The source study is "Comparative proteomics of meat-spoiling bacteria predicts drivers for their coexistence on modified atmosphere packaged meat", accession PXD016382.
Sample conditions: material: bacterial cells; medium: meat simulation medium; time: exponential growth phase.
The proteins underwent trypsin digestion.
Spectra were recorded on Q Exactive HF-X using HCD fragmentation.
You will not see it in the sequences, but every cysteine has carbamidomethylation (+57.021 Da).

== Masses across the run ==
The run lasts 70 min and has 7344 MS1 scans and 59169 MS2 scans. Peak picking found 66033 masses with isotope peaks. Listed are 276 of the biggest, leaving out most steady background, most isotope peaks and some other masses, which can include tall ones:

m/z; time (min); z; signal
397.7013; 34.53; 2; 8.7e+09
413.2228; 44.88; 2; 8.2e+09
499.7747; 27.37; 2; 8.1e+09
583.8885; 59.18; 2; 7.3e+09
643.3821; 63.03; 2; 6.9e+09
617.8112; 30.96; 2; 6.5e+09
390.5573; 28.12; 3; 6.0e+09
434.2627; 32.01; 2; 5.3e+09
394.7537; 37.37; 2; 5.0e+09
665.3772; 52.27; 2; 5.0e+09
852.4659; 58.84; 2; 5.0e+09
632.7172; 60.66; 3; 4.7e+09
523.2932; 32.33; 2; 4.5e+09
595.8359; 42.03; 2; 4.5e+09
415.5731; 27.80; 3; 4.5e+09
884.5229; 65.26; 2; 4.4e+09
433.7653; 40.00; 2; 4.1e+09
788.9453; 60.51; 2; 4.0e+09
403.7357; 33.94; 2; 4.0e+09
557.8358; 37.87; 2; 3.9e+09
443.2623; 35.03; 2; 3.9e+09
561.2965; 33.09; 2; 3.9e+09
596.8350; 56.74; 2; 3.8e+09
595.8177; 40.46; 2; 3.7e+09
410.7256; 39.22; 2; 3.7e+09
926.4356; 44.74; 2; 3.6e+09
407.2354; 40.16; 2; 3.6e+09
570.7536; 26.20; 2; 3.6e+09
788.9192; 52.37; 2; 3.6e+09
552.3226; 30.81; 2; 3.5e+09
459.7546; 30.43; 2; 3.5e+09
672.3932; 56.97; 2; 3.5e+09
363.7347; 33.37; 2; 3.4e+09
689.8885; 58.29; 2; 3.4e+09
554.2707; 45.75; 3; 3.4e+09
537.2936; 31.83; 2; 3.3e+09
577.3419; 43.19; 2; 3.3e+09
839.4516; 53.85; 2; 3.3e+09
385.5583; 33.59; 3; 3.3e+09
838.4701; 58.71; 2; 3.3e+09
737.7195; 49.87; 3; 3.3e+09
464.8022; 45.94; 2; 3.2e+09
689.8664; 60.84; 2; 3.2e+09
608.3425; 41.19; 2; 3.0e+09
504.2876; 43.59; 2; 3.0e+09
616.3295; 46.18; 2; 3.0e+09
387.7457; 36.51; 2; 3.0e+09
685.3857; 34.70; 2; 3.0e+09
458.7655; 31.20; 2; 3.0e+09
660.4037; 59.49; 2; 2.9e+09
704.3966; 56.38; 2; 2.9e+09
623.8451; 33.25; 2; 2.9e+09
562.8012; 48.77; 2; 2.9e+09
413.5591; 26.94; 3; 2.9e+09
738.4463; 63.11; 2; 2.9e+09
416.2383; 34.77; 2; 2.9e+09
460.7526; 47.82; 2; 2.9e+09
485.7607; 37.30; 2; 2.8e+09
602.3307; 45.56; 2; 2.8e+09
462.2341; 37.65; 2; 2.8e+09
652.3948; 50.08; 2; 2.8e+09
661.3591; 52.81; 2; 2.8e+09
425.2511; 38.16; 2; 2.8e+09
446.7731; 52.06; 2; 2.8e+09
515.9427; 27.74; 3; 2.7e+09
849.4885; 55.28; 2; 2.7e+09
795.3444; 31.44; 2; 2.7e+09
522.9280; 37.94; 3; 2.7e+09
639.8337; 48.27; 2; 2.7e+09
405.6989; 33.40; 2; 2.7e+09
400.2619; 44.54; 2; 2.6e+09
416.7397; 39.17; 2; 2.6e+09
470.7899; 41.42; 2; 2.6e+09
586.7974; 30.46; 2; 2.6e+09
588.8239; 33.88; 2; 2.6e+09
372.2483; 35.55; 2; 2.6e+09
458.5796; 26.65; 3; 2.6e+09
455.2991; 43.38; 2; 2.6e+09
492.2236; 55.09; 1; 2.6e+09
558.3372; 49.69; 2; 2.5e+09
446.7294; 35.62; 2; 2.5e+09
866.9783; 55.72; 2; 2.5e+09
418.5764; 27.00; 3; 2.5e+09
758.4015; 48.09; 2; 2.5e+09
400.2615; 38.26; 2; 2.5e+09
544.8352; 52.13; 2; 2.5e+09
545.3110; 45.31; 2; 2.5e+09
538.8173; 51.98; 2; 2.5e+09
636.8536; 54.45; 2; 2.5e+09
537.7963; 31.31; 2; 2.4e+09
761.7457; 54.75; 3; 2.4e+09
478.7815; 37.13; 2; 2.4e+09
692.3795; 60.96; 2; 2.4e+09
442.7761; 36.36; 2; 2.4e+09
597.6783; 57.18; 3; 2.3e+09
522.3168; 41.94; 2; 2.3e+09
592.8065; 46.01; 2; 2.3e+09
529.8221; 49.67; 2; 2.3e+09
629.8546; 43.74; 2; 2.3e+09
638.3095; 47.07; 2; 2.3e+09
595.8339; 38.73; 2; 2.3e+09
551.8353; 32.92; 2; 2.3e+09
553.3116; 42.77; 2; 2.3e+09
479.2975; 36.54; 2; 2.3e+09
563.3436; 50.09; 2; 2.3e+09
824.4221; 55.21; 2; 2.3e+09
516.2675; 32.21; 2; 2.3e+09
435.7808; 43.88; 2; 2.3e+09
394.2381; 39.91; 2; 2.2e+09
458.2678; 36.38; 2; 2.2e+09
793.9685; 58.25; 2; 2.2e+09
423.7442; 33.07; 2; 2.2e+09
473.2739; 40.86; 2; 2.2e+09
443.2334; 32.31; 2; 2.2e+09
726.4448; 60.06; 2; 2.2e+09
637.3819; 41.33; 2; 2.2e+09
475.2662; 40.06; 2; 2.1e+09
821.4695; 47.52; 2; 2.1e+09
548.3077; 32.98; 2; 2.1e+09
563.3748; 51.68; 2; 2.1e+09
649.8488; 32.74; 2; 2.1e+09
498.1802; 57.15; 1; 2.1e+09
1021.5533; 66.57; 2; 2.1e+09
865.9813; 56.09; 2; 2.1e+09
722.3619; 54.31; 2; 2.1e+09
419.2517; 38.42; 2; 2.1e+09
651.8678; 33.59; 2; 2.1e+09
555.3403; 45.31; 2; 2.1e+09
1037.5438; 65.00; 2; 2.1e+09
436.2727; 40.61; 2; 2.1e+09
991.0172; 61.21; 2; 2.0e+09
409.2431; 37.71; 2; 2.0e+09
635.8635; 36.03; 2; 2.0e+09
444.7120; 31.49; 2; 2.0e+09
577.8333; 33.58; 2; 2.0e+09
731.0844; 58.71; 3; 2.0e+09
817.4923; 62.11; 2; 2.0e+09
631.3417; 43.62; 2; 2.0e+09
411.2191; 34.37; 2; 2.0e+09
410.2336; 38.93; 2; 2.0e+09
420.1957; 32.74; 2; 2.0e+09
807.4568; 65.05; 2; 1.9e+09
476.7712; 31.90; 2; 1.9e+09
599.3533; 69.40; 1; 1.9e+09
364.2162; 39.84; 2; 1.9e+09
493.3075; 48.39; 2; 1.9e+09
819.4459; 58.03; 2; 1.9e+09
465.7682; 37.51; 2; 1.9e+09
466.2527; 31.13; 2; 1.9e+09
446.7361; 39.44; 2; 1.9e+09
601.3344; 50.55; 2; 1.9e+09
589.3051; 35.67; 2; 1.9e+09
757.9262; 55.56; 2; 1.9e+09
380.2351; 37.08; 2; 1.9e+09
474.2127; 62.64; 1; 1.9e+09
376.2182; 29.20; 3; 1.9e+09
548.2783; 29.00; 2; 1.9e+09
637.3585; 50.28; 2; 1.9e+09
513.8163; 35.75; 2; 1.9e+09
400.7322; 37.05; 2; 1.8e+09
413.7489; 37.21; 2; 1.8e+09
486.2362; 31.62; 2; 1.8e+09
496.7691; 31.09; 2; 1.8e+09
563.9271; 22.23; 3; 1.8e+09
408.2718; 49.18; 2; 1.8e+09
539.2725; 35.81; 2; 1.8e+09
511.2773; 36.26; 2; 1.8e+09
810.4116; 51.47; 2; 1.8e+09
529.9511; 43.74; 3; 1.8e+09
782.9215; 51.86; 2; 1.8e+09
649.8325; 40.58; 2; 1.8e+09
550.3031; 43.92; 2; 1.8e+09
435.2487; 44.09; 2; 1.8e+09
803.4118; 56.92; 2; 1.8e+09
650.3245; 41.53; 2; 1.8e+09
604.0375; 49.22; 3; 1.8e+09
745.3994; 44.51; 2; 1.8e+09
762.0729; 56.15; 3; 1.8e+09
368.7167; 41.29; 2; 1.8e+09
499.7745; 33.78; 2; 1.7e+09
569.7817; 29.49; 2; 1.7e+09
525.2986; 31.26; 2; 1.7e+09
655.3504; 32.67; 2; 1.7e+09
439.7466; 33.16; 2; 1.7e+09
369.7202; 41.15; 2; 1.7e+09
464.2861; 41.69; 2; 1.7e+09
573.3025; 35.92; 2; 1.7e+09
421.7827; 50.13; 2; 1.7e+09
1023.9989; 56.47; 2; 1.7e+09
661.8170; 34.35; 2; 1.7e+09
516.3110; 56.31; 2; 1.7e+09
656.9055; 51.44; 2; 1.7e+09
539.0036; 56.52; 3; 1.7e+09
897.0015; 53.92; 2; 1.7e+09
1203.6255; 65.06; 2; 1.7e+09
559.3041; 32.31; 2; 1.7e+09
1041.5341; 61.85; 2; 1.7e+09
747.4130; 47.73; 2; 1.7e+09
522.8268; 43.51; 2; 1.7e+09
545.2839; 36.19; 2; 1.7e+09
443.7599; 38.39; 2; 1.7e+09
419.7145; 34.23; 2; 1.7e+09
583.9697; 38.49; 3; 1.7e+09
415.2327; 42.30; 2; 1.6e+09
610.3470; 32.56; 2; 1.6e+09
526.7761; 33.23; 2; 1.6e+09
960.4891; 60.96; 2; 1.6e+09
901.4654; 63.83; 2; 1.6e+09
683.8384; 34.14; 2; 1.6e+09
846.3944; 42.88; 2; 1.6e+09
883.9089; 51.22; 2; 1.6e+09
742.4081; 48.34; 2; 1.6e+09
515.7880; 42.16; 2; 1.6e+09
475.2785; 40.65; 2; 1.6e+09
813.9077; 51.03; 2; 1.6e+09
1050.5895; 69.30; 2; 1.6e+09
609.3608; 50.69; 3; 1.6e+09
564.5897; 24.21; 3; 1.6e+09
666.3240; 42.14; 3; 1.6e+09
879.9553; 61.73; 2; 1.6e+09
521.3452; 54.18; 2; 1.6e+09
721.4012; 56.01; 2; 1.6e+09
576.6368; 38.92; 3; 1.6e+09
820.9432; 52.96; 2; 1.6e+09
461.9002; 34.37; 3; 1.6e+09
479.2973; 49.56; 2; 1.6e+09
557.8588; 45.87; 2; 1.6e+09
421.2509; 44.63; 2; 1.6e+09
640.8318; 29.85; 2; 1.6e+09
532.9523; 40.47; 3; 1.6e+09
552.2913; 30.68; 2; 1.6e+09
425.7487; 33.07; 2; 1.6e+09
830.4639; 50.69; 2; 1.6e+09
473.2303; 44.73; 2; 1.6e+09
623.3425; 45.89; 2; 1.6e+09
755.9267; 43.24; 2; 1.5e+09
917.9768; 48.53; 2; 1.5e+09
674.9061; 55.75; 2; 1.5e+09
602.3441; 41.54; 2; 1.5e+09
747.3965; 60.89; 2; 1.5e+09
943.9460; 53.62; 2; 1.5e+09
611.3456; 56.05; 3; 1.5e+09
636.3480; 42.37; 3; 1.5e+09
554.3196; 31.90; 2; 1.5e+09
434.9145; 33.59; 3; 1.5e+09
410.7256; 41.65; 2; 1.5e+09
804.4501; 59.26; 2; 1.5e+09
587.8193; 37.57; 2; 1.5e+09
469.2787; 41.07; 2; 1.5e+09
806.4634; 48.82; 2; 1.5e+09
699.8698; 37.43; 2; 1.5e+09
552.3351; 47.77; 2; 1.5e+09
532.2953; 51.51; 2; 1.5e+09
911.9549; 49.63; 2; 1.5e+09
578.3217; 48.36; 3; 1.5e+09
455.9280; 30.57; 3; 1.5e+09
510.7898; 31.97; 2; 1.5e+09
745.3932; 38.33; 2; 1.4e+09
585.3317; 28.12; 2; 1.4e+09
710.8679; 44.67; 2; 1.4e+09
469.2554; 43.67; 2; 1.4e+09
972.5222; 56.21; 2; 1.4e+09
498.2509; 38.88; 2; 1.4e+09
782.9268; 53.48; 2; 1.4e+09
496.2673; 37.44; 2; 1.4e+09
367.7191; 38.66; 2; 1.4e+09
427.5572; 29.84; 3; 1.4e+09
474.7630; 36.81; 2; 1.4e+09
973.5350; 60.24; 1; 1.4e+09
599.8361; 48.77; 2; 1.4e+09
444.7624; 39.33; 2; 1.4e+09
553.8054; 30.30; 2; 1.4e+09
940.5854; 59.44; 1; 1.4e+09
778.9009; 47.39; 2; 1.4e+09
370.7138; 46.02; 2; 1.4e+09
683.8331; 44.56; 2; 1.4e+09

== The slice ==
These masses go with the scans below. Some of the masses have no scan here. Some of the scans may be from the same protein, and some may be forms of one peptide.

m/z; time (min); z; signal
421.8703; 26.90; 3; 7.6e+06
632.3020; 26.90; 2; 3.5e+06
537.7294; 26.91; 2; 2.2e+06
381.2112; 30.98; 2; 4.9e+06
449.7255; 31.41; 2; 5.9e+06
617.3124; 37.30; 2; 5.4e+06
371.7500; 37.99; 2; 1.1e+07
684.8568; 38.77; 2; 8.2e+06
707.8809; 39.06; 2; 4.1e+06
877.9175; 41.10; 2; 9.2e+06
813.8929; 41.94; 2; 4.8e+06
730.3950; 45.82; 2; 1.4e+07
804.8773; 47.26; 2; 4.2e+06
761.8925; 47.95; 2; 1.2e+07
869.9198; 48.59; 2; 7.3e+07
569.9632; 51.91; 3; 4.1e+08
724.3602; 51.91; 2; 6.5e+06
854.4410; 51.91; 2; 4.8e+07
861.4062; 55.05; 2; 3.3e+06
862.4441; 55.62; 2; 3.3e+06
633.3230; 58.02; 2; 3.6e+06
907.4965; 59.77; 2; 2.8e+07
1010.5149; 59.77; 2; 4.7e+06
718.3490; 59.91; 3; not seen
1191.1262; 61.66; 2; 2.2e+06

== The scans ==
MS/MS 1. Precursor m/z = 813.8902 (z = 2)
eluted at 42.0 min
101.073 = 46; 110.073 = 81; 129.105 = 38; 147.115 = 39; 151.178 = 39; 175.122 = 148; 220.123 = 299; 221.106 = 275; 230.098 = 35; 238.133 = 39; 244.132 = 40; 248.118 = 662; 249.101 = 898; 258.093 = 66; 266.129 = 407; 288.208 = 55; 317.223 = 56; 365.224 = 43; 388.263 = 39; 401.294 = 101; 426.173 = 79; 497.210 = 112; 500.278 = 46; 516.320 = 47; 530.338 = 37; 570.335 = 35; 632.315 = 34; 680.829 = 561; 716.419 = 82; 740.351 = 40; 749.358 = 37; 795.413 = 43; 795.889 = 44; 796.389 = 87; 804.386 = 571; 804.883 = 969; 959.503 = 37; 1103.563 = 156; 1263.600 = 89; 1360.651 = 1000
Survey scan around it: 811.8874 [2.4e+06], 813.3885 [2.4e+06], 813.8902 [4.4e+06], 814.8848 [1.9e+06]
Fragment ions:
y1+ +R 175.122
y2+ +I 288.208
y3+ +I 401.294
y4+ +E 530.338
y5+ +W 716.419
y7+ +NE 959.503
y9+ +GS 1103.563
y10+ +C 1263.600
y11+ +P 1360.651
y11++ 680.829
y12++ +H 749.358
b2+ +QH 266.129
y12-H2O++ 740.351
b2-H2O+ 248.118
b2-NH3+ 249.101
a1+ 101.073
a2+ 238.133
p-H2O++ 804.386
p-NH3++ 804.883
int. PC-CO 230.098
int. PC 258.093
imm(H) 110.073
Top candidate: QHPCGSNEWEIIR at M+1 (99%)
Source protein: DUF951 domain-containing protein (BTBSAS_60085, A0A291BXQ3)

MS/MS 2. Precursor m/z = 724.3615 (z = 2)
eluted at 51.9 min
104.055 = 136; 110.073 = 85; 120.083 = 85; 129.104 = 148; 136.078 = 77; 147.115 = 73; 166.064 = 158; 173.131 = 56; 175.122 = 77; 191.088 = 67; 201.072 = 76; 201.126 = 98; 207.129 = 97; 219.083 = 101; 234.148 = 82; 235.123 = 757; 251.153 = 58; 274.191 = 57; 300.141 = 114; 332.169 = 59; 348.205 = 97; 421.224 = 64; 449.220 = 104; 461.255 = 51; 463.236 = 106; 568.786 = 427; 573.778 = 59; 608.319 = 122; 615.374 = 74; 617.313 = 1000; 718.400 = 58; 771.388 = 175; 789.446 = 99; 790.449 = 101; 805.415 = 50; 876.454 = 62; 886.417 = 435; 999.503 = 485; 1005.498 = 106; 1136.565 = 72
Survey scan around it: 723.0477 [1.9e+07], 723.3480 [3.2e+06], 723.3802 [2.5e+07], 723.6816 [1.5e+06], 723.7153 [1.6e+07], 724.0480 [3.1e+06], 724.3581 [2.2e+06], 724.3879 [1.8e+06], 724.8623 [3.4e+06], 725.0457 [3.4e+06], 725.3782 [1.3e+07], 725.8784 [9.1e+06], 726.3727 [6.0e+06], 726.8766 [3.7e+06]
Fragment ions:
y1+ +R 175.122
y4+ +TAN 461.255
y5+ +F 608.319
y6+ +Y 771.388
y7+ +D 886.417
y8+ +I 999.503
y9+ +H 1136.565
y9++ 568.786
y10++ +P 617.313
b4+ 449.220
a4+ 421.224
int. PH-CO 207.129
int. PH 235.123
int. HI 251.153
int. PHI 348.205
int. DPHI 463.236
imm(H) 110.073
imm(F) 120.083
imm(Y) 136.078
Top candidate: VDPHIDYFTANR (99%)
Source protein: DNA-binding response regulator (BTBSAS_60094, A0A1D2KG87)

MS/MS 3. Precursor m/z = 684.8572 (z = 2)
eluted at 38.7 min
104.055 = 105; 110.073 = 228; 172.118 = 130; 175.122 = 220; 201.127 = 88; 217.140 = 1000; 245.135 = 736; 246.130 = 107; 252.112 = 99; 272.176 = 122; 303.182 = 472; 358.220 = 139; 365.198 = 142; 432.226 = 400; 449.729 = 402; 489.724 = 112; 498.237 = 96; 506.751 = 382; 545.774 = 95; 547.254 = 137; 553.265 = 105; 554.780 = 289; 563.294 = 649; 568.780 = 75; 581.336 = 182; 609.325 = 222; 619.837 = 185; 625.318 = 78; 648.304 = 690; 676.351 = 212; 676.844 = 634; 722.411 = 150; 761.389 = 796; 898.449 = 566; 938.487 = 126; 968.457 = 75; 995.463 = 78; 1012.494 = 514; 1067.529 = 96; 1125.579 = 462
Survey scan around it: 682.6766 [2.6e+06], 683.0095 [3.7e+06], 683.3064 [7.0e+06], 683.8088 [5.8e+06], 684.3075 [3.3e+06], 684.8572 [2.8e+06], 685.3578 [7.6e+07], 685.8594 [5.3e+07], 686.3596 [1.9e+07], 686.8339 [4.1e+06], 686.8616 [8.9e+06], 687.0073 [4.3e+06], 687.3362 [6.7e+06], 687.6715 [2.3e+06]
Fragment ions:
y1+ +R 175.122
y2+ +P 272.176
a2+ 246.130
imm(H) 110.073
Top candidate: CLGCGHSVLIPR (60%)
Source protein: DUF951 domain-containing protein (BTBSAS_60085, A0A291BXQ3), if the peptide is right

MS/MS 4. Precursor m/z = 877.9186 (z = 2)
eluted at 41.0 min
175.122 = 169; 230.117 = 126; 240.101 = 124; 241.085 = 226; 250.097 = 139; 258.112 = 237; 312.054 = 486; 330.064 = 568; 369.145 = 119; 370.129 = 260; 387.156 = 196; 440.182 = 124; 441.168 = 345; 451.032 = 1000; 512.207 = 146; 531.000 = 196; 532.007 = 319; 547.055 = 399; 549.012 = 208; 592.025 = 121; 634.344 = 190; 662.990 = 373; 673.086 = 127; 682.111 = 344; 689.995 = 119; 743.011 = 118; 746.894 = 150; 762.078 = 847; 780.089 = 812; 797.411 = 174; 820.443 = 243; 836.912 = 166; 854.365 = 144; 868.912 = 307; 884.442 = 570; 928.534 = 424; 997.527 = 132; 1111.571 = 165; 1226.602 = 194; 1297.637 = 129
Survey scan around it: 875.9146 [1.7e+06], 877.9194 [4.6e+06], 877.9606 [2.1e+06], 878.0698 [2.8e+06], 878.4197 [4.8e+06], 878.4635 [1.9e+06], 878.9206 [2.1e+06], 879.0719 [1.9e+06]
Fragment ions:
y1+ +R 175.122
y5+ 634.344
y6+ +Y 797.411
y7+ +S 884.442
y8+ +I 997.527
y9+ +N 1111.571
y10+ +D 1226.602
y11+ +A 1297.637
b2+ +QE 258.112
b3+ +E 387.156
y7-CH4SO+ 820.443
b2-H2O+ 240.101
b2-NH3+ 241.085
b3-H2O+ 369.145
b3-NH3+ 370.129
b4-H2O+ 440.182
b4-NH3+ 441.168
b5-NH3+ 512.207
b8-NH3+ 854.365
a2+ 230.117
p-H2O++ 868.912
Top candidate: QEEAADNISYAM(ox)QLR (99%)
Source protein: DNA-binding response regulator (BTBSAS_60094, A0A1D2KG87)

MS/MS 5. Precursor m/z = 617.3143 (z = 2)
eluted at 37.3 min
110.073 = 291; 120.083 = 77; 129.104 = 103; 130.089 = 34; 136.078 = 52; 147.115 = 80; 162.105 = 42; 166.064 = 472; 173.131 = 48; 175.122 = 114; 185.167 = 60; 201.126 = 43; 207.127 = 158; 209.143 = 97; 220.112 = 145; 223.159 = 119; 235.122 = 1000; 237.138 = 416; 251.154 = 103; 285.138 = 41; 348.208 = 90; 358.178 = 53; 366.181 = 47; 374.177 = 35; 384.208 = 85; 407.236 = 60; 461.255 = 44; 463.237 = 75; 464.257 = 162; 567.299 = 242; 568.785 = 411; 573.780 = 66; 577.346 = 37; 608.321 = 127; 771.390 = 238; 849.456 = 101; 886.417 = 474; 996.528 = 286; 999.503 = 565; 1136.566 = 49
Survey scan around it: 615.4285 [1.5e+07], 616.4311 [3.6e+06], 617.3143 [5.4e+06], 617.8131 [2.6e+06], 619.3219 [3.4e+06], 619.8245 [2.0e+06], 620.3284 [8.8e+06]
Compared with scan 2, the neutral mass is about 214.09 Da lighter. Shared peaks include that scan's y1+, y4+, y5+, y6+, y7+, y8+, y9+ and y9++. Shifted by that mass: that scan's b4+ to 235.122 (b2+ here).
Fragment ions:
y1+ +R 175.122
y4+ +TAN 461.255
y5+ +F 608.321
y6+ +Y 771.390
y7+ +D 886.417
y8+ +I 999.503
y9+ +H 1136.566
y9++ 568.785
b2+ +PH 235.122
b3+ +I 348.208
b4+ +D 463.237
a2+ 207.127
int. HI-CO 223.159
int. HI 251.154
int. HID 366.181
imm(H) 110.073
imm(F) 120.083
imm(Y) 136.078
Top candidate: PHIDYFTANR (99%)
Source protein: DNA-binding response regulator (BTBSAS_60094, A0A1D2KG87)

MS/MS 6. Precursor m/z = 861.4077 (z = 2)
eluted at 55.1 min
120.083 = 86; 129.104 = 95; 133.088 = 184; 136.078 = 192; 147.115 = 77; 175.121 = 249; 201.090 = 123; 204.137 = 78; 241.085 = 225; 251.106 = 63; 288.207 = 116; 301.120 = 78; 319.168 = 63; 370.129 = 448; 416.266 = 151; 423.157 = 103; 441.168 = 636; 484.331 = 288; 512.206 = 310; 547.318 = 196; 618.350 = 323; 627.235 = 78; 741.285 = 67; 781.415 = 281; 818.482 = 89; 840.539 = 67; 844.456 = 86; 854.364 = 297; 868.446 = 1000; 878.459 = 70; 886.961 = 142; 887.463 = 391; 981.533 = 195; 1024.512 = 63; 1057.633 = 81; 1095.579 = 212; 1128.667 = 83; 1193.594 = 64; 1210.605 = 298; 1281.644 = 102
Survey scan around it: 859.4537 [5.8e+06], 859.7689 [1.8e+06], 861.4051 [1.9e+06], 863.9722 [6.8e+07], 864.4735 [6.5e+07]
Fragment ions:
y1+ +R 175.121
y2+ +L 288.207
y3+ +Q 416.266
y5+ +AM 618.350
y6+ +Y 781.415
y7+ +S 868.446
y8+ +I 981.533
y9+ +N 1095.579
y10+ +D 1210.605
y11+ +A 1281.644
b2+ +(pyro)-QE 241.085
b3+ +E 370.129
b4+ +A 441.168
b5+ +A 512.206
b6+ +D 627.235
b7+ +N 741.285
b8+ +I 854.364
b4-H2O+ 423.157
int. EA 201.090
int. SY 251.106
int. ADN 301.120
imm(Y) 136.078
Top candidate: (pyro)-QEEAADNISYAMQLR (99%)
Source protein: DNA-binding response regulator (BTBSAS_60094, A0A1D2KG87)

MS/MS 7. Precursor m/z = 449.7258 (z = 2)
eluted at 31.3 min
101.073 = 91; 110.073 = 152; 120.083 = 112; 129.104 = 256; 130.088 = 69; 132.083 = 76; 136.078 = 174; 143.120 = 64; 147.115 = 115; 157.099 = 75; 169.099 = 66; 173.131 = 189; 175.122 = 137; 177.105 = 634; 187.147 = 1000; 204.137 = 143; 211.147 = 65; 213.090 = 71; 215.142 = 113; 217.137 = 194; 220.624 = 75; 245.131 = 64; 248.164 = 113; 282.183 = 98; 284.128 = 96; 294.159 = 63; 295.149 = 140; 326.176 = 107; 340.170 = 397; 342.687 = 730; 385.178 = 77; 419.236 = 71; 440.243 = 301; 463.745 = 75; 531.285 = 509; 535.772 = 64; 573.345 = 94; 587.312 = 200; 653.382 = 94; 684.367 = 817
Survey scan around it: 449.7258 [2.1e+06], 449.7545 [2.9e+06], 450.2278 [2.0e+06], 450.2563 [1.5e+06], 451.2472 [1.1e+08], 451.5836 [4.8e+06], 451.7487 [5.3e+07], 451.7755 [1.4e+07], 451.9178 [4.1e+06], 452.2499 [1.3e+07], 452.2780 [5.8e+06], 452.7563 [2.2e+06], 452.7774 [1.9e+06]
Fragment ions: no ion series assigned
Top candidate: no peptide assigned

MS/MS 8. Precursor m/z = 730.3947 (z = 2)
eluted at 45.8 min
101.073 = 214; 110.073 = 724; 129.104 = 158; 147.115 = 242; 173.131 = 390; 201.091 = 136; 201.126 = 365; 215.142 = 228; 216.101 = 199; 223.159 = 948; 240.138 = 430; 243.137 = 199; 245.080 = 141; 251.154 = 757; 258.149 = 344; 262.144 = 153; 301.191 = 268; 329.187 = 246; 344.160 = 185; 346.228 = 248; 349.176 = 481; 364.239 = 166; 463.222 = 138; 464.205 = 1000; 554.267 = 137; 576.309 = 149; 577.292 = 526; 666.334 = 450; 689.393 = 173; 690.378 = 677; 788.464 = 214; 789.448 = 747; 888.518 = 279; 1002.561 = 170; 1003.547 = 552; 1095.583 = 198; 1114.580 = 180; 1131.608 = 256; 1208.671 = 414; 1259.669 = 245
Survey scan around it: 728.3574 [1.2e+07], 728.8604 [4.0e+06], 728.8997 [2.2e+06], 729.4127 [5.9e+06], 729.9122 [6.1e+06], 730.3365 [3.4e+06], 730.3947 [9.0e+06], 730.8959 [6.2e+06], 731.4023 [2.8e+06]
Fragment ions:
y1+ +K 147.115
y2+ +D 262.144
y3+ +S 349.176
y4+ +N(deam) 464.205
y5+ +L 577.292
y6+ +L 690.378
y7+ +V 789.448
y8+ +V 888.518
y9+ +D 1003.547
y10+ +Q 1131.608
y12+ +GA 1259.669
b2+ +LS 201.126
b3+ +G 258.149
b4+ +A 329.187
y1-H2O+ 129.104
y10-NH3+ 1114.580
b3-H2O+ 240.138
b6-H2O+ 554.267
a2+ 173.131
a4+ 301.191
int. SGA 216.101
int. SGAQ 344.160
imm(Q) 101.073
Top candidate: LSGAQDVVLLN(deam)SDK (98%)
Source protein: DNA-binding response regulator (BTBSAS_60094, A0A1D2KG87)

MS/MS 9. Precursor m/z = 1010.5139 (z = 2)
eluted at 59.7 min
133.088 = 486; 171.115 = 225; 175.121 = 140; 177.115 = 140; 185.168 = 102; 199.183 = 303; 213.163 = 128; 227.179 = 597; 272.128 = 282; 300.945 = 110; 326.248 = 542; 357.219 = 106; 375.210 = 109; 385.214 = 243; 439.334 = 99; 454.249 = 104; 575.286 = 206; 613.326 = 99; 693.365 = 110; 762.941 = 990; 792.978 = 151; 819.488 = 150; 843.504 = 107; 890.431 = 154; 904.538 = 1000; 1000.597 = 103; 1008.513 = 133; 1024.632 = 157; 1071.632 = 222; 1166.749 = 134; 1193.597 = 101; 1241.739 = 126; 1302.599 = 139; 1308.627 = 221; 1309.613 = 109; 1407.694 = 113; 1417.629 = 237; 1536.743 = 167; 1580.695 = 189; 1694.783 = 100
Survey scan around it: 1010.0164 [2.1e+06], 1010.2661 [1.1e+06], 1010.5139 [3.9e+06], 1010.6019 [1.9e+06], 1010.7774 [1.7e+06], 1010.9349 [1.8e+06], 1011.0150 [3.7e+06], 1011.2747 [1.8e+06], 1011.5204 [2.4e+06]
Fragment ions:
y1+ +R 175.121
y5+ 693.365
y8+ +SEV 1008.513
y10+ +NA 1193.597
y11+ +D 1308.627
y12+ +V 1407.694
y13+ +E 1536.743
b3+ +DVG 272.128
b4+ +L 385.214
b6+ +VE 613.326
a4+ 357.219
Top candidate: DVGLVEVDNASEVFLEER (99%)
Source protein: DNA repair protein RadA (radA, A0A1D2KGY7)

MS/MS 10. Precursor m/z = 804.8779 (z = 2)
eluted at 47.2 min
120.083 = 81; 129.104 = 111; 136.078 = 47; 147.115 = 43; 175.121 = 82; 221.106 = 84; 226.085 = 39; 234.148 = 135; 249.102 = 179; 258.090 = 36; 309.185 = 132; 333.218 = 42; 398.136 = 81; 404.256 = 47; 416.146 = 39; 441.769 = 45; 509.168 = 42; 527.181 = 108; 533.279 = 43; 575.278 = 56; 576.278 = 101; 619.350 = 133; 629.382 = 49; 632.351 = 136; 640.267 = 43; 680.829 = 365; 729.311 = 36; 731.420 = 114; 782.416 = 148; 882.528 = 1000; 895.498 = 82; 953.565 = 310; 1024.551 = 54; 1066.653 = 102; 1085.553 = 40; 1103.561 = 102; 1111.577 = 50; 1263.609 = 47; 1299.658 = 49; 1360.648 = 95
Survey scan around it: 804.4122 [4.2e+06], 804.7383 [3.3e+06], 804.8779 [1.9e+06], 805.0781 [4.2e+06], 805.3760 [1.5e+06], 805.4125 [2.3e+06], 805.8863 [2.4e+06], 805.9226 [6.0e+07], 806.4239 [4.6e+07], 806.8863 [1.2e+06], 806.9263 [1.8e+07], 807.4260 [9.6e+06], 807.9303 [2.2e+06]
Fragment ions:
y1+ +R 175.121
y9+ 1103.561
y11+ +PC 1360.648
y11++ 680.829
b2+ +(pyro)-QH 249.102
y9-H2O+ 1085.553
a2+ 221.106
Top candidate: (pyro)-QHPCGSNEWEIIR (90%)
Source protein: DUF951 domain-containing protein (BTBSAS_60085, A0A291BXQ3)

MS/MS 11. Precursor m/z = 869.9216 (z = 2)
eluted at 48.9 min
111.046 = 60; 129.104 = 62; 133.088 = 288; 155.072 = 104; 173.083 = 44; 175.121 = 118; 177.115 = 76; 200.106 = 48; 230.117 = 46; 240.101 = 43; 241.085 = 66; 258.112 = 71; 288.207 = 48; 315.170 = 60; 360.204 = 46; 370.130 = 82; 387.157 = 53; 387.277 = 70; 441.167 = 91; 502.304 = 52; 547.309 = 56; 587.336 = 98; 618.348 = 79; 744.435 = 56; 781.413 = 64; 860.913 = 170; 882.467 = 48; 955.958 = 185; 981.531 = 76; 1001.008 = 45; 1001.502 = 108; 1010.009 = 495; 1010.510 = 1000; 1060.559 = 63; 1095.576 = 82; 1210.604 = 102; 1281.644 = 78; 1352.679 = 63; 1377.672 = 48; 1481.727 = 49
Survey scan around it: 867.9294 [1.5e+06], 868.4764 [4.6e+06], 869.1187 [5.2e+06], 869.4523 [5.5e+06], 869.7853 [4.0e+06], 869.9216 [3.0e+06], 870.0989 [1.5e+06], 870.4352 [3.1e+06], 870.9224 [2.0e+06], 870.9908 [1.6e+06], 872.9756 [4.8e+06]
Against scan 4, this peptide measures about 15.99 Da lighter. Recurring here: that scan's b2+, b3+ and y1+. Moved by the same mass: that scan's y5+ to 618.348, y6+ to 781.413, y8+ to 981.531, y9+ to 1095.576, y10+ to 1210.604.
Fragment ions:
y1+ +R 175.121
y2+ +L 288.207
y4+ +MQ 547.309
y5+ +A 618.348
y6+ +Y 781.413
y8+ +IS 981.531
y9+ +N 1095.576
y10+ +D 1210.604
y11+ +A 1281.644
y12+ +A 1352.679
y13+ +E 1481.727
b2+ +QE 258.112
b3+ +E 387.157
b2-H2O+ 240.101
b2-NH3+ 241.085
b3-NH3+ 370.130
b4-NH3+ 441.167
a2+ 230.117
p-H2O++ 860.913
int. NIS 315.170
Top candidate: QEEAADNISYAMQLR (99%)
Source protein: DNA-binding response regulator (BTBSAS_60094, A0A1D2KG87)

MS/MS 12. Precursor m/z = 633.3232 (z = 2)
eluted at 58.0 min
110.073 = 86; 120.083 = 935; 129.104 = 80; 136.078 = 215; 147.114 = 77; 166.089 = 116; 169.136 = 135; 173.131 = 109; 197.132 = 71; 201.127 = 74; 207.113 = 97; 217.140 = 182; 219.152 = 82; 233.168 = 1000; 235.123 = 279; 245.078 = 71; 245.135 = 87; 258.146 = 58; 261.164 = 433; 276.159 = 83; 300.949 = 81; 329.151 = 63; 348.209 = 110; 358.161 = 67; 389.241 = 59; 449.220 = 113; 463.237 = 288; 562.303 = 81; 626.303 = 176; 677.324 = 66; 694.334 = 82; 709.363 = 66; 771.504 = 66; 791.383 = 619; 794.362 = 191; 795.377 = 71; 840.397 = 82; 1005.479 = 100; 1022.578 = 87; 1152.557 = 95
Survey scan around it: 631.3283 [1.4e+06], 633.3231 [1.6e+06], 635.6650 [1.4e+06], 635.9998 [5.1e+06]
Fragment ions:
y1+ +F 166.089
y2+ +Y 329.151
y5+ +HID 694.334
y6+ +P 791.383
y8+ +VD 1005.479
y9+ +F 1152.557
b2+ +IF 261.164
a2+ 233.168
int. PH 235.123
int. PHI 348.209
int. VDPH 449.220
int. DPHI 463.237
int. PHIDY 626.303
imm(H) 110.073
imm(F) 120.083
imm(Y) 136.078
Top candidate: IFVDPHIDYF (99%)
Source protein: DNA-binding response regulator (BTBSAS_60094, A0A1D2KG87)

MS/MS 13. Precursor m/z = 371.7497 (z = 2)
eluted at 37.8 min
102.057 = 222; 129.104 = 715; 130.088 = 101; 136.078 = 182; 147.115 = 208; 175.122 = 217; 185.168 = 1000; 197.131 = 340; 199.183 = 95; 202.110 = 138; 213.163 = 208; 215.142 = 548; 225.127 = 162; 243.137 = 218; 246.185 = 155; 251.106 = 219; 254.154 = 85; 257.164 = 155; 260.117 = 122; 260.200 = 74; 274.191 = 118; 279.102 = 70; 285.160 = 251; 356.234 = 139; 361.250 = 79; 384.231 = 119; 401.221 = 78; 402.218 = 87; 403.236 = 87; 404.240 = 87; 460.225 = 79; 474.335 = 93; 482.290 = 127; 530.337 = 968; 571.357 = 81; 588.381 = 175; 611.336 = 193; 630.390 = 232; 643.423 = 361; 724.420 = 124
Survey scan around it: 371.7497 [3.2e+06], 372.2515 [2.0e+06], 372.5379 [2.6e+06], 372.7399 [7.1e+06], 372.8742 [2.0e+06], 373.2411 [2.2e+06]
Fragment ions:
y1+ +K 147.115
y2+ +V 246.185
y6+ 530.337
y7+ +L 643.423
b2+ +VL 213.163
b5+ +GGG 384.231
y1-H2O+ 129.104
y1-NH3+ 130.088
a2+ 185.168
a5+ 356.234
int. LGGG 285.160
Top candidate: VLGGGLVK (99%)
Source protein: DNA repair protein RadA (radA, A0A1D2KGY7)

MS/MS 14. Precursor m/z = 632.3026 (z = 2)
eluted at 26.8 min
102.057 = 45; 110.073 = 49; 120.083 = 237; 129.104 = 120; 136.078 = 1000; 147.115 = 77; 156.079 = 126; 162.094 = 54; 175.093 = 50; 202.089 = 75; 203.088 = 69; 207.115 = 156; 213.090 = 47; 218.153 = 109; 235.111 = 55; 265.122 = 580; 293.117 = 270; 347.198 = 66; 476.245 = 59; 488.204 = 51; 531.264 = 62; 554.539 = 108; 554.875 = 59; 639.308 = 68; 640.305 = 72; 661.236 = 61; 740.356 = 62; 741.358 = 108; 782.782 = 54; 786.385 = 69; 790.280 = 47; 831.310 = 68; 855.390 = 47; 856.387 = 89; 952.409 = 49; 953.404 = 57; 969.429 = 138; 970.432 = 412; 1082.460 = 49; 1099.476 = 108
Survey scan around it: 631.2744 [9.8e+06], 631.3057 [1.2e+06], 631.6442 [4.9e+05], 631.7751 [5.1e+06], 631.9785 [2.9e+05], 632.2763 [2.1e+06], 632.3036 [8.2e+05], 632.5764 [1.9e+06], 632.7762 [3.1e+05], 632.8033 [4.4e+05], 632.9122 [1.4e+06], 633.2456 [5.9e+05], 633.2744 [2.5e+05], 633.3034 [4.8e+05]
Fragment ions:
y1+ +K 147.115
y2+ +A 218.153
y7+ 786.385
y9++ +FQ 531.264
b2+ +MA 203.088
y1-H2O+ 129.104
b10-H2O+ 1099.476
a2+ 175.093
imm(E) 102.057
imm(H) 110.073
imm(F) 120.083
Top candidate: MAFQTEHSNAK (90%)
Source protein: Phage major tail protein, TP901-1 family (BTBSAS_20276, A0A1D2KIC1)

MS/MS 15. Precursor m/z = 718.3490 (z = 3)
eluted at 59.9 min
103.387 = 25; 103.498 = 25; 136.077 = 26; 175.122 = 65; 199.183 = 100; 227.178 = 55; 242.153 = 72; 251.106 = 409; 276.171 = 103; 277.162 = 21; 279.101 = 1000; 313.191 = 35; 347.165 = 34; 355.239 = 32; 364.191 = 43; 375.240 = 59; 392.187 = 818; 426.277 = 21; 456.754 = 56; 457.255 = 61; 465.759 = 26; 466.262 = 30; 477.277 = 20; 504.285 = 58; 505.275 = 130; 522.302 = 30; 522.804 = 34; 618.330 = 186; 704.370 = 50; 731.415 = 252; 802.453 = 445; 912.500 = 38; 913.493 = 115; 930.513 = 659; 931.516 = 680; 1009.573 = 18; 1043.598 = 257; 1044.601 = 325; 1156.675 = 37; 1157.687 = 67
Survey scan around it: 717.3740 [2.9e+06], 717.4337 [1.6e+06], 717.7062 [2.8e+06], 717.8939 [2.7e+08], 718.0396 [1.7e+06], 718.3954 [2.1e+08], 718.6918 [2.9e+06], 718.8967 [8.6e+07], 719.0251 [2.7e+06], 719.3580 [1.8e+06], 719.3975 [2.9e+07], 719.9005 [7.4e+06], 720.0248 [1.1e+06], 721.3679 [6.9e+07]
Fragment ions: no ion series assigned
Top candidate: no confident match

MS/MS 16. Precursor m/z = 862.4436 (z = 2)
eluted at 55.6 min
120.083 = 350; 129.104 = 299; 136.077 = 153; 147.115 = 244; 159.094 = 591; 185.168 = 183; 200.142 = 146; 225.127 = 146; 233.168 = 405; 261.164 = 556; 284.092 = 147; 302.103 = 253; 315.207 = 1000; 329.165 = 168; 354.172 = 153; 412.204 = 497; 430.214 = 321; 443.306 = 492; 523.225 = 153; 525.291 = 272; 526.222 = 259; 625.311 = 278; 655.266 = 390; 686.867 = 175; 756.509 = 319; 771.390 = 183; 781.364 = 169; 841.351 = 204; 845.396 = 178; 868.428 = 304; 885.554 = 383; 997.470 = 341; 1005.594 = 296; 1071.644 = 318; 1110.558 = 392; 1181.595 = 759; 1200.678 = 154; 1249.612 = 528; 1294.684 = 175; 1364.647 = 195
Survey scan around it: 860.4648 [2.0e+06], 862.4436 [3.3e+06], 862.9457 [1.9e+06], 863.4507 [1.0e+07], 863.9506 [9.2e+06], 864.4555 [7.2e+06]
Fragment ions:
y6+ 771.390
y10+ 1249.612
y10++ 625.311
b2+ +IF 261.164
a2+ 233.168
imm(F) 120.083
imm(Y) 136.077
Top candidate: IFVDPH(ox)IDYFTANR (30%); else IFVDP(ox)HIDYFTANR (10%)
Localization is not certain.
Source protein: DNA-binding response regulator (BTBSAS_60094, A0A1D2KG87), if the peptide is right

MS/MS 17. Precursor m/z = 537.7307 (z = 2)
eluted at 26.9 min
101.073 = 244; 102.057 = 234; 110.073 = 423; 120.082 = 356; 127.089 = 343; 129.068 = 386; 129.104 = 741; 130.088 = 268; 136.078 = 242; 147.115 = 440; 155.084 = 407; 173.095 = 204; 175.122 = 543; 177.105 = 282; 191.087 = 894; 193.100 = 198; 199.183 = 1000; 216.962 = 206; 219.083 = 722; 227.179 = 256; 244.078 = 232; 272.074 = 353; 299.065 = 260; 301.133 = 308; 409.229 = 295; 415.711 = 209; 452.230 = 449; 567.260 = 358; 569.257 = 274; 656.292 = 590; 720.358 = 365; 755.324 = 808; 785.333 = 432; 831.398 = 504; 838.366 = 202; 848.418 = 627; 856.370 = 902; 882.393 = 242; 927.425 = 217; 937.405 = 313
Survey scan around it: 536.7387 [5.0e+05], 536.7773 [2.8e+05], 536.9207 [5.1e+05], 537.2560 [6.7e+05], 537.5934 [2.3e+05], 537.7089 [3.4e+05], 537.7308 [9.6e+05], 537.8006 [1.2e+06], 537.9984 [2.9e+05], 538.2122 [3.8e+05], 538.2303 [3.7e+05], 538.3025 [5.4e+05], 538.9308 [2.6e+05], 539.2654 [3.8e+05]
Fragment ions:
y1+ +R 175.122
y3+ +YN 452.230
y4+ +D 567.260
y6+ +GM 755.324
y7+ +T 856.370
b2+ +M(ox)A 219.083
y7-H2O+ 838.366
b2-CH4SO+ 155.084
a2+ 191.087
imm(Y) 136.078
Top candidate: M(ox)ATGMDYNR (99%)
Source protein: DNA repair protein RadA (radA, A0A1D2KGY7)

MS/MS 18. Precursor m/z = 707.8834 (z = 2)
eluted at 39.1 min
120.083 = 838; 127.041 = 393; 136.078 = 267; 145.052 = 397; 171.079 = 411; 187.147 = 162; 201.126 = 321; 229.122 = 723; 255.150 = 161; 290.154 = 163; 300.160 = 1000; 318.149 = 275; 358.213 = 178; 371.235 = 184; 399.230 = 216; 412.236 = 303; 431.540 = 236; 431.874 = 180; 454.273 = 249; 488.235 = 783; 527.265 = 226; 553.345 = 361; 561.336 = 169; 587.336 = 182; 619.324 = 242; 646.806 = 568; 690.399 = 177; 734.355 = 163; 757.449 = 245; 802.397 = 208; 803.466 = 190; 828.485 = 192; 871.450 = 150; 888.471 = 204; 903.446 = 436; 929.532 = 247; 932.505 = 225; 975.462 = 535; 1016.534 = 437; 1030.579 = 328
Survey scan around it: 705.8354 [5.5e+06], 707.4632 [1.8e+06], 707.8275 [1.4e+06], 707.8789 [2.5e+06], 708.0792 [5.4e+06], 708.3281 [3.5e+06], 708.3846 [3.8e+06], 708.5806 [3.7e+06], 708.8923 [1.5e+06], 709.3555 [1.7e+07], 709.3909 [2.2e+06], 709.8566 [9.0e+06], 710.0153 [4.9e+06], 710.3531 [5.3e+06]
Fragment ions:
y3+ +HQK 412.236
y4+ +N(deam) 527.265
y6+ +FQ 802.397
y7+ +T 903.446
y8+ +L 1016.534
b2+ +VE 229.122
b3+ +A 300.160
b4+ +V 399.230
a2+ 201.126
a4+ 371.235
imm(F) 120.083
Top candidate: VEAVLTFQN(deam)HQK (95%)
Source protein: DNA-binding response regulator (BTBSAS_60094, A0A1D2KG87)

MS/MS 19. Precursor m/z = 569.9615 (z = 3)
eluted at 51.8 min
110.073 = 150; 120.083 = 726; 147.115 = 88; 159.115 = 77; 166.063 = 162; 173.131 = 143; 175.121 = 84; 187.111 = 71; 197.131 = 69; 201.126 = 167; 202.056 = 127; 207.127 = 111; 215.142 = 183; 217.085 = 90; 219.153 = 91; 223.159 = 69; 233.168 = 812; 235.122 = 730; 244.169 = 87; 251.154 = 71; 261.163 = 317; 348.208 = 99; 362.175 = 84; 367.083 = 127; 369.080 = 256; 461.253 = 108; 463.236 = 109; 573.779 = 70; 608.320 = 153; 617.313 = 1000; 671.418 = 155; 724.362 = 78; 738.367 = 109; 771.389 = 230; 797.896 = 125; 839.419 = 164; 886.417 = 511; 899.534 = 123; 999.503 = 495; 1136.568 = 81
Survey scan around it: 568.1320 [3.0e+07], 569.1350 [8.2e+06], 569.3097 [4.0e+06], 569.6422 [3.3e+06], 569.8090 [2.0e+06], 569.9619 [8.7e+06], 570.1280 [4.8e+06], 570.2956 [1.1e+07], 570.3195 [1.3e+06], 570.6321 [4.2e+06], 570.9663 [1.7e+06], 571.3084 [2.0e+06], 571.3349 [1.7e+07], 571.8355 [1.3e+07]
Compared with scan 2, the neutral mass is about 260.15 Da heavier. The two peak together, so the shorter may have broken off the longer in the ion source. Shared peaks include scan 2's y1+, y4+, y5+, y6+, y7+, y8+, y9+ and y10++.
Fragment ions:
y1+ +R 175.121
y4+ +TAN 461.253
y5+ +F 608.320
y6+ +Y 771.389
y7+ +D 886.417
y8+ +I 999.503
y9+ +H 1136.568
y10++ +P 617.313
y12++ +VD 724.362
y13++ +F 797.896
b2+ +IF 261.163
a2+ 233.168
int. PH-CO 207.127
int. HI-CO 223.159
int. PH 235.122
int. HI 251.154
int. PHI 348.208
int. FVD 362.175
int. DPHI 463.236
imm(H) 110.073
imm(F) 120.083
Top candidate: IFVDPHIDYFTANR (99%)
Source protein: DNA-binding response regulator (BTBSAS_60094, A0A1D2KG87)

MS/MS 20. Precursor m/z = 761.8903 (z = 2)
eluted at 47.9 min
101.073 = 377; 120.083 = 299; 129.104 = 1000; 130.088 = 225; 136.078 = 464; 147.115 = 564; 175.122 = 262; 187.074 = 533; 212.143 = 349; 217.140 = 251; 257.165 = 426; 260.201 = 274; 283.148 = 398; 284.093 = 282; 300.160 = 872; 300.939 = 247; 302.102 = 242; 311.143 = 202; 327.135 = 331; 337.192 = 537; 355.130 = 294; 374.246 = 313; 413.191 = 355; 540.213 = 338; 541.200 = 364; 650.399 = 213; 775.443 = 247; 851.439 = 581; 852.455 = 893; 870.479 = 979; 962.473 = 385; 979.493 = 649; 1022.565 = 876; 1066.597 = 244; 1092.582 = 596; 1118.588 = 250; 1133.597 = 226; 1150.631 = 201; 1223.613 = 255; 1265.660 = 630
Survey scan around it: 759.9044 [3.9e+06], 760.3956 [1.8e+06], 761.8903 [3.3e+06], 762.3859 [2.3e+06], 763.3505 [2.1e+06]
Fragment ions:
y1+ +K 147.115
y2+ +L 260.201
y7+ 851.439
y8+ +Q 979.493
y9+ +L 1092.582
b2+ +EG 187.074
b3+ +L 300.160
y1-H2O+ 129.104
y1-NH3+ 130.088
y8-NH3+ 962.473
b4-H2O+ 413.191
imm(Q) 101.073
imm(Y) 136.078
Top candidate: EGLMLQNQDAYLK (99%)
Source protein: DNA repair protein RadA (radA, A0A1D2KGY7)

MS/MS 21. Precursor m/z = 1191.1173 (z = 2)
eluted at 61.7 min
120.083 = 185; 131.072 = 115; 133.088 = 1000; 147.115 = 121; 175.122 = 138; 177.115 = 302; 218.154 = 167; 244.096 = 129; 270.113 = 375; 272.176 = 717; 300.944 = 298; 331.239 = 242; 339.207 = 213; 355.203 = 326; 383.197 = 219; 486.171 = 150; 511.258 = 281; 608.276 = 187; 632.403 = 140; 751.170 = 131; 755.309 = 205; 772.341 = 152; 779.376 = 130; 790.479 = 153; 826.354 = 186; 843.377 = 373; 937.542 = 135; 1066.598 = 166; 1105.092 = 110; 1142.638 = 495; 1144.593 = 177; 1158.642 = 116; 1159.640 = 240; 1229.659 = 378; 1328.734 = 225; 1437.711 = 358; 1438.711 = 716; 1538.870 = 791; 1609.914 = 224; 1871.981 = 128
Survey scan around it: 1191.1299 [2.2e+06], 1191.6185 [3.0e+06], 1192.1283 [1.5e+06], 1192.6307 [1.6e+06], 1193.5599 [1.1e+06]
Fragment ions:
y1+ +K 147.115
y2+ +A 218.154
y3+ +I 331.239
y6+ +TSI 632.403
y8+ +SA 790.479
y9+ +F 937.542
y10+ +E 1066.598
y11+ +Y 1229.659
y12+ +V 1328.734
y14+ +PI 1538.870
y15+ +A 1609.914
y20++ 1105.092
b3+ +DGP 270.113
b4+ +L 383.197
b5+ +Q 511.258
b7+ +NM(ox) 772.341
b8+ +A 843.377
b6-NH3+ 608.276
b7-NH3+ 755.309
b8-CH4SO+ 779.376
b8-NH3+ 826.354
a4+ 355.203
int. PLQ 339.207
imm(F) 120.083
Top candidate: DGPLQNM(ox)APIVYEFSATSIIAK (90%)
Source protein: Phage major tail protein, TP901-1 family (BTBSAS_20276, A0A1D2KIC1)

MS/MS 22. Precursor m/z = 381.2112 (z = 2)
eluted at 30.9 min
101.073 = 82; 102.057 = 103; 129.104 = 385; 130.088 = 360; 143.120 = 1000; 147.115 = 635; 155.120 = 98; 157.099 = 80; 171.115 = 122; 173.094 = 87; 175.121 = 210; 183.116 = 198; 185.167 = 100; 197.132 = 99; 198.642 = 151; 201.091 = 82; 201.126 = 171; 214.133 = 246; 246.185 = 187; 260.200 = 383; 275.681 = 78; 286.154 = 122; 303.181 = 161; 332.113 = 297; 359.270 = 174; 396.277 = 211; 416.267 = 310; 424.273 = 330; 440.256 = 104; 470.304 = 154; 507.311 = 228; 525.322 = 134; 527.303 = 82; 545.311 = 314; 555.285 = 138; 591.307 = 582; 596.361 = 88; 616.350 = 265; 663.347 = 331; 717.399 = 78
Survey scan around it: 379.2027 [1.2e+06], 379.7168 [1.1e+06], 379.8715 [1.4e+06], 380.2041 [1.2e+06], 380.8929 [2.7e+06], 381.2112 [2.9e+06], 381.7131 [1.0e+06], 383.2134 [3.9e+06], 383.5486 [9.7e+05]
Fragment ions: no ion series assigned
Top candidate: none found

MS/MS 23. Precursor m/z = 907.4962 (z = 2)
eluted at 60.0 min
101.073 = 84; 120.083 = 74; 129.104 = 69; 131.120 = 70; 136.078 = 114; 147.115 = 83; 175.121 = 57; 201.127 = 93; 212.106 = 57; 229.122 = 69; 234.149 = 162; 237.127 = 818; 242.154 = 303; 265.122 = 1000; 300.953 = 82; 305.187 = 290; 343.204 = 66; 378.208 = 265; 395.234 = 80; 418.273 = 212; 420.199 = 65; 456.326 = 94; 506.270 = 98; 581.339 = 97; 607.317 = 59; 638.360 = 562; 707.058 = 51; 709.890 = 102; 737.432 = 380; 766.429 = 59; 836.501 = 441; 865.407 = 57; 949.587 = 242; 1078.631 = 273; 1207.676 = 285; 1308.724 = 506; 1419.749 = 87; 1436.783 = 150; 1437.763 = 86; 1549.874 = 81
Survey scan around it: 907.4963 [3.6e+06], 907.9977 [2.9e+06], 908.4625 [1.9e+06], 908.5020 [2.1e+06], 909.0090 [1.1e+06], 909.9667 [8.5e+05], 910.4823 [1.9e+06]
Fragment ions:
y1+ +K 147.115
y2+ +S 234.149
y3+ +A 305.187
y4+ +I 418.273
y5+ +Y 581.339
y6+ +G 638.360
y7+ +V 737.432
y8+ +V 836.501
y9+ +I 949.587
y10+ +E 1078.631
y11+ +E 1207.676
y12+ +T 1308.724
y13+ +Q 1436.783
y14+ +L 1549.874
b2+ +TY 265.122
b3+ +L 378.208
b4+ +Q 506.270
b5+ +T 607.317
b7+ +EE 865.407
y1-H2O+ 129.104
y13-NH3+ 1419.749
y13-H2O++ 709.890
y14-H2O++ 766.429
a2+ 237.127
int. LQ 242.154
int. LQT 343.204
imm(Q) 101.073
imm(Y) 136.078
Top candidate: TYLQTEEIVVGYIASK (99%)
Source protein: DNA-binding response regulator (BTBSAS_60094, A0A1D2KG87)

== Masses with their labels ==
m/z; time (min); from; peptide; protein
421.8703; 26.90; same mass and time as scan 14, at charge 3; MAFQTEHSNAK; Phage major tail protein, TP901-1 family (A0A1D2KIC1)
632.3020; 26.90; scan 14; MAFQTEHSNAK; Phage major tail protein, TP901-1 family (A0A1D2KIC1)
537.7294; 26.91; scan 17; M(ox)ATGMDYNR; radA
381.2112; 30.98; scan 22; unknown; -
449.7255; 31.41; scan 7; unknown; -
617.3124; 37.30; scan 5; PHIDYFTANR; DNA-binding response regulator (A0A1D2KG87)
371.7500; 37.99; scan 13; VLGGGLVK; radA
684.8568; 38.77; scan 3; CLGCGHSVLIPR (uncertain); DUF951 domain-containing protein (A0A291BXQ3), if the peptide is right
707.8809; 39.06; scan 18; VEAVLTFQN(deam)HQK; DNA-binding response regulator (A0A1D2KG87)
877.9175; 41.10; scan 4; QEEAADNISYAM(ox)QLR; DNA-binding response regulator (A0A1D2KG87)
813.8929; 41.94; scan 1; QHPCGSNEWEIIR at M+1; DUF951 domain-containing protein (A0A291BXQ3)
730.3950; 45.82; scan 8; LSGAQDVVLLN(deam)SDK; DNA-binding response regulator (A0A1D2KG87)
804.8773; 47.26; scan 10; (pyro)-QHPCGSNEWEIIR; DUF951 domain-containing protein (A0A291BXQ3)
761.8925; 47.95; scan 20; EGLMLQNQDAYLK; radA
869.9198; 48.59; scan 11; QEEAADNISYAMQLR; DNA-binding response regulator (A0A1D2KG87)
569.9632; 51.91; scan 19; IFVDPHIDYFTANR; DNA-binding response regulator (A0A1D2KG87)
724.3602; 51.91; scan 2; VDPHIDYFTANR; DNA-binding response regulator (A0A1D2KG87)
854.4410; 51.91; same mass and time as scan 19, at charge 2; IFVDPHIDYFTANR; DNA-binding response regulator (A0A1D2KG87)
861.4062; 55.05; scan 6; (pyro)-QEEAADNISYAMQLR; DNA-binding response regulator (A0A1D2KG87)
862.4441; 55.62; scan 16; IFVDPH(ox)IDYFTANR (only a guess); DNA-binding response regulator (A0A1D2KG87), if the peptide is right
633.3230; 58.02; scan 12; IFVDPHIDYF; DNA-binding response regulator (A0A1D2KG87)
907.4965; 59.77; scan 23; TYLQTEEIVVGYIASK; DNA-binding response regulator (A0A1D2KG87)
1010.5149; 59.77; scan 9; DVGLVEVDNASEVFLEER; radA
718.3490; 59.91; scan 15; unknown; -
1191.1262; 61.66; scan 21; DGPLQNM(ox)APIVYEFSATSIIAK; Phage major tail protein, TP901-1 family (A0A1D2KIC1)

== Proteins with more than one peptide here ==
- Scans 2, 4, 5, 6, 8, 11, 12, 18, 19 and 23: 8 peptides of DNA-binding response regulator (BTBSAS_60094, A0A1D2KG87). These scans cover residues 42-55, 63-78, 117-145 and 194-205 of its 207 residues. Scan 16 may belong here too.
- Scans 9, 13, 17 and 20: 4 peptides of DNA repair protein RadA (radA, A0A1D2KGY7). These scans cover residues 85-92, 273-290, 328-336 and 348-360 of its 461 residues.
- Scans 14 and 21: 2 peptides of Phage major tail protein, TP901-1 family (BTBSAS_20276, A0A1D2KIC1). These scans cover residues 28-38 and 49-70 of its 174 residues.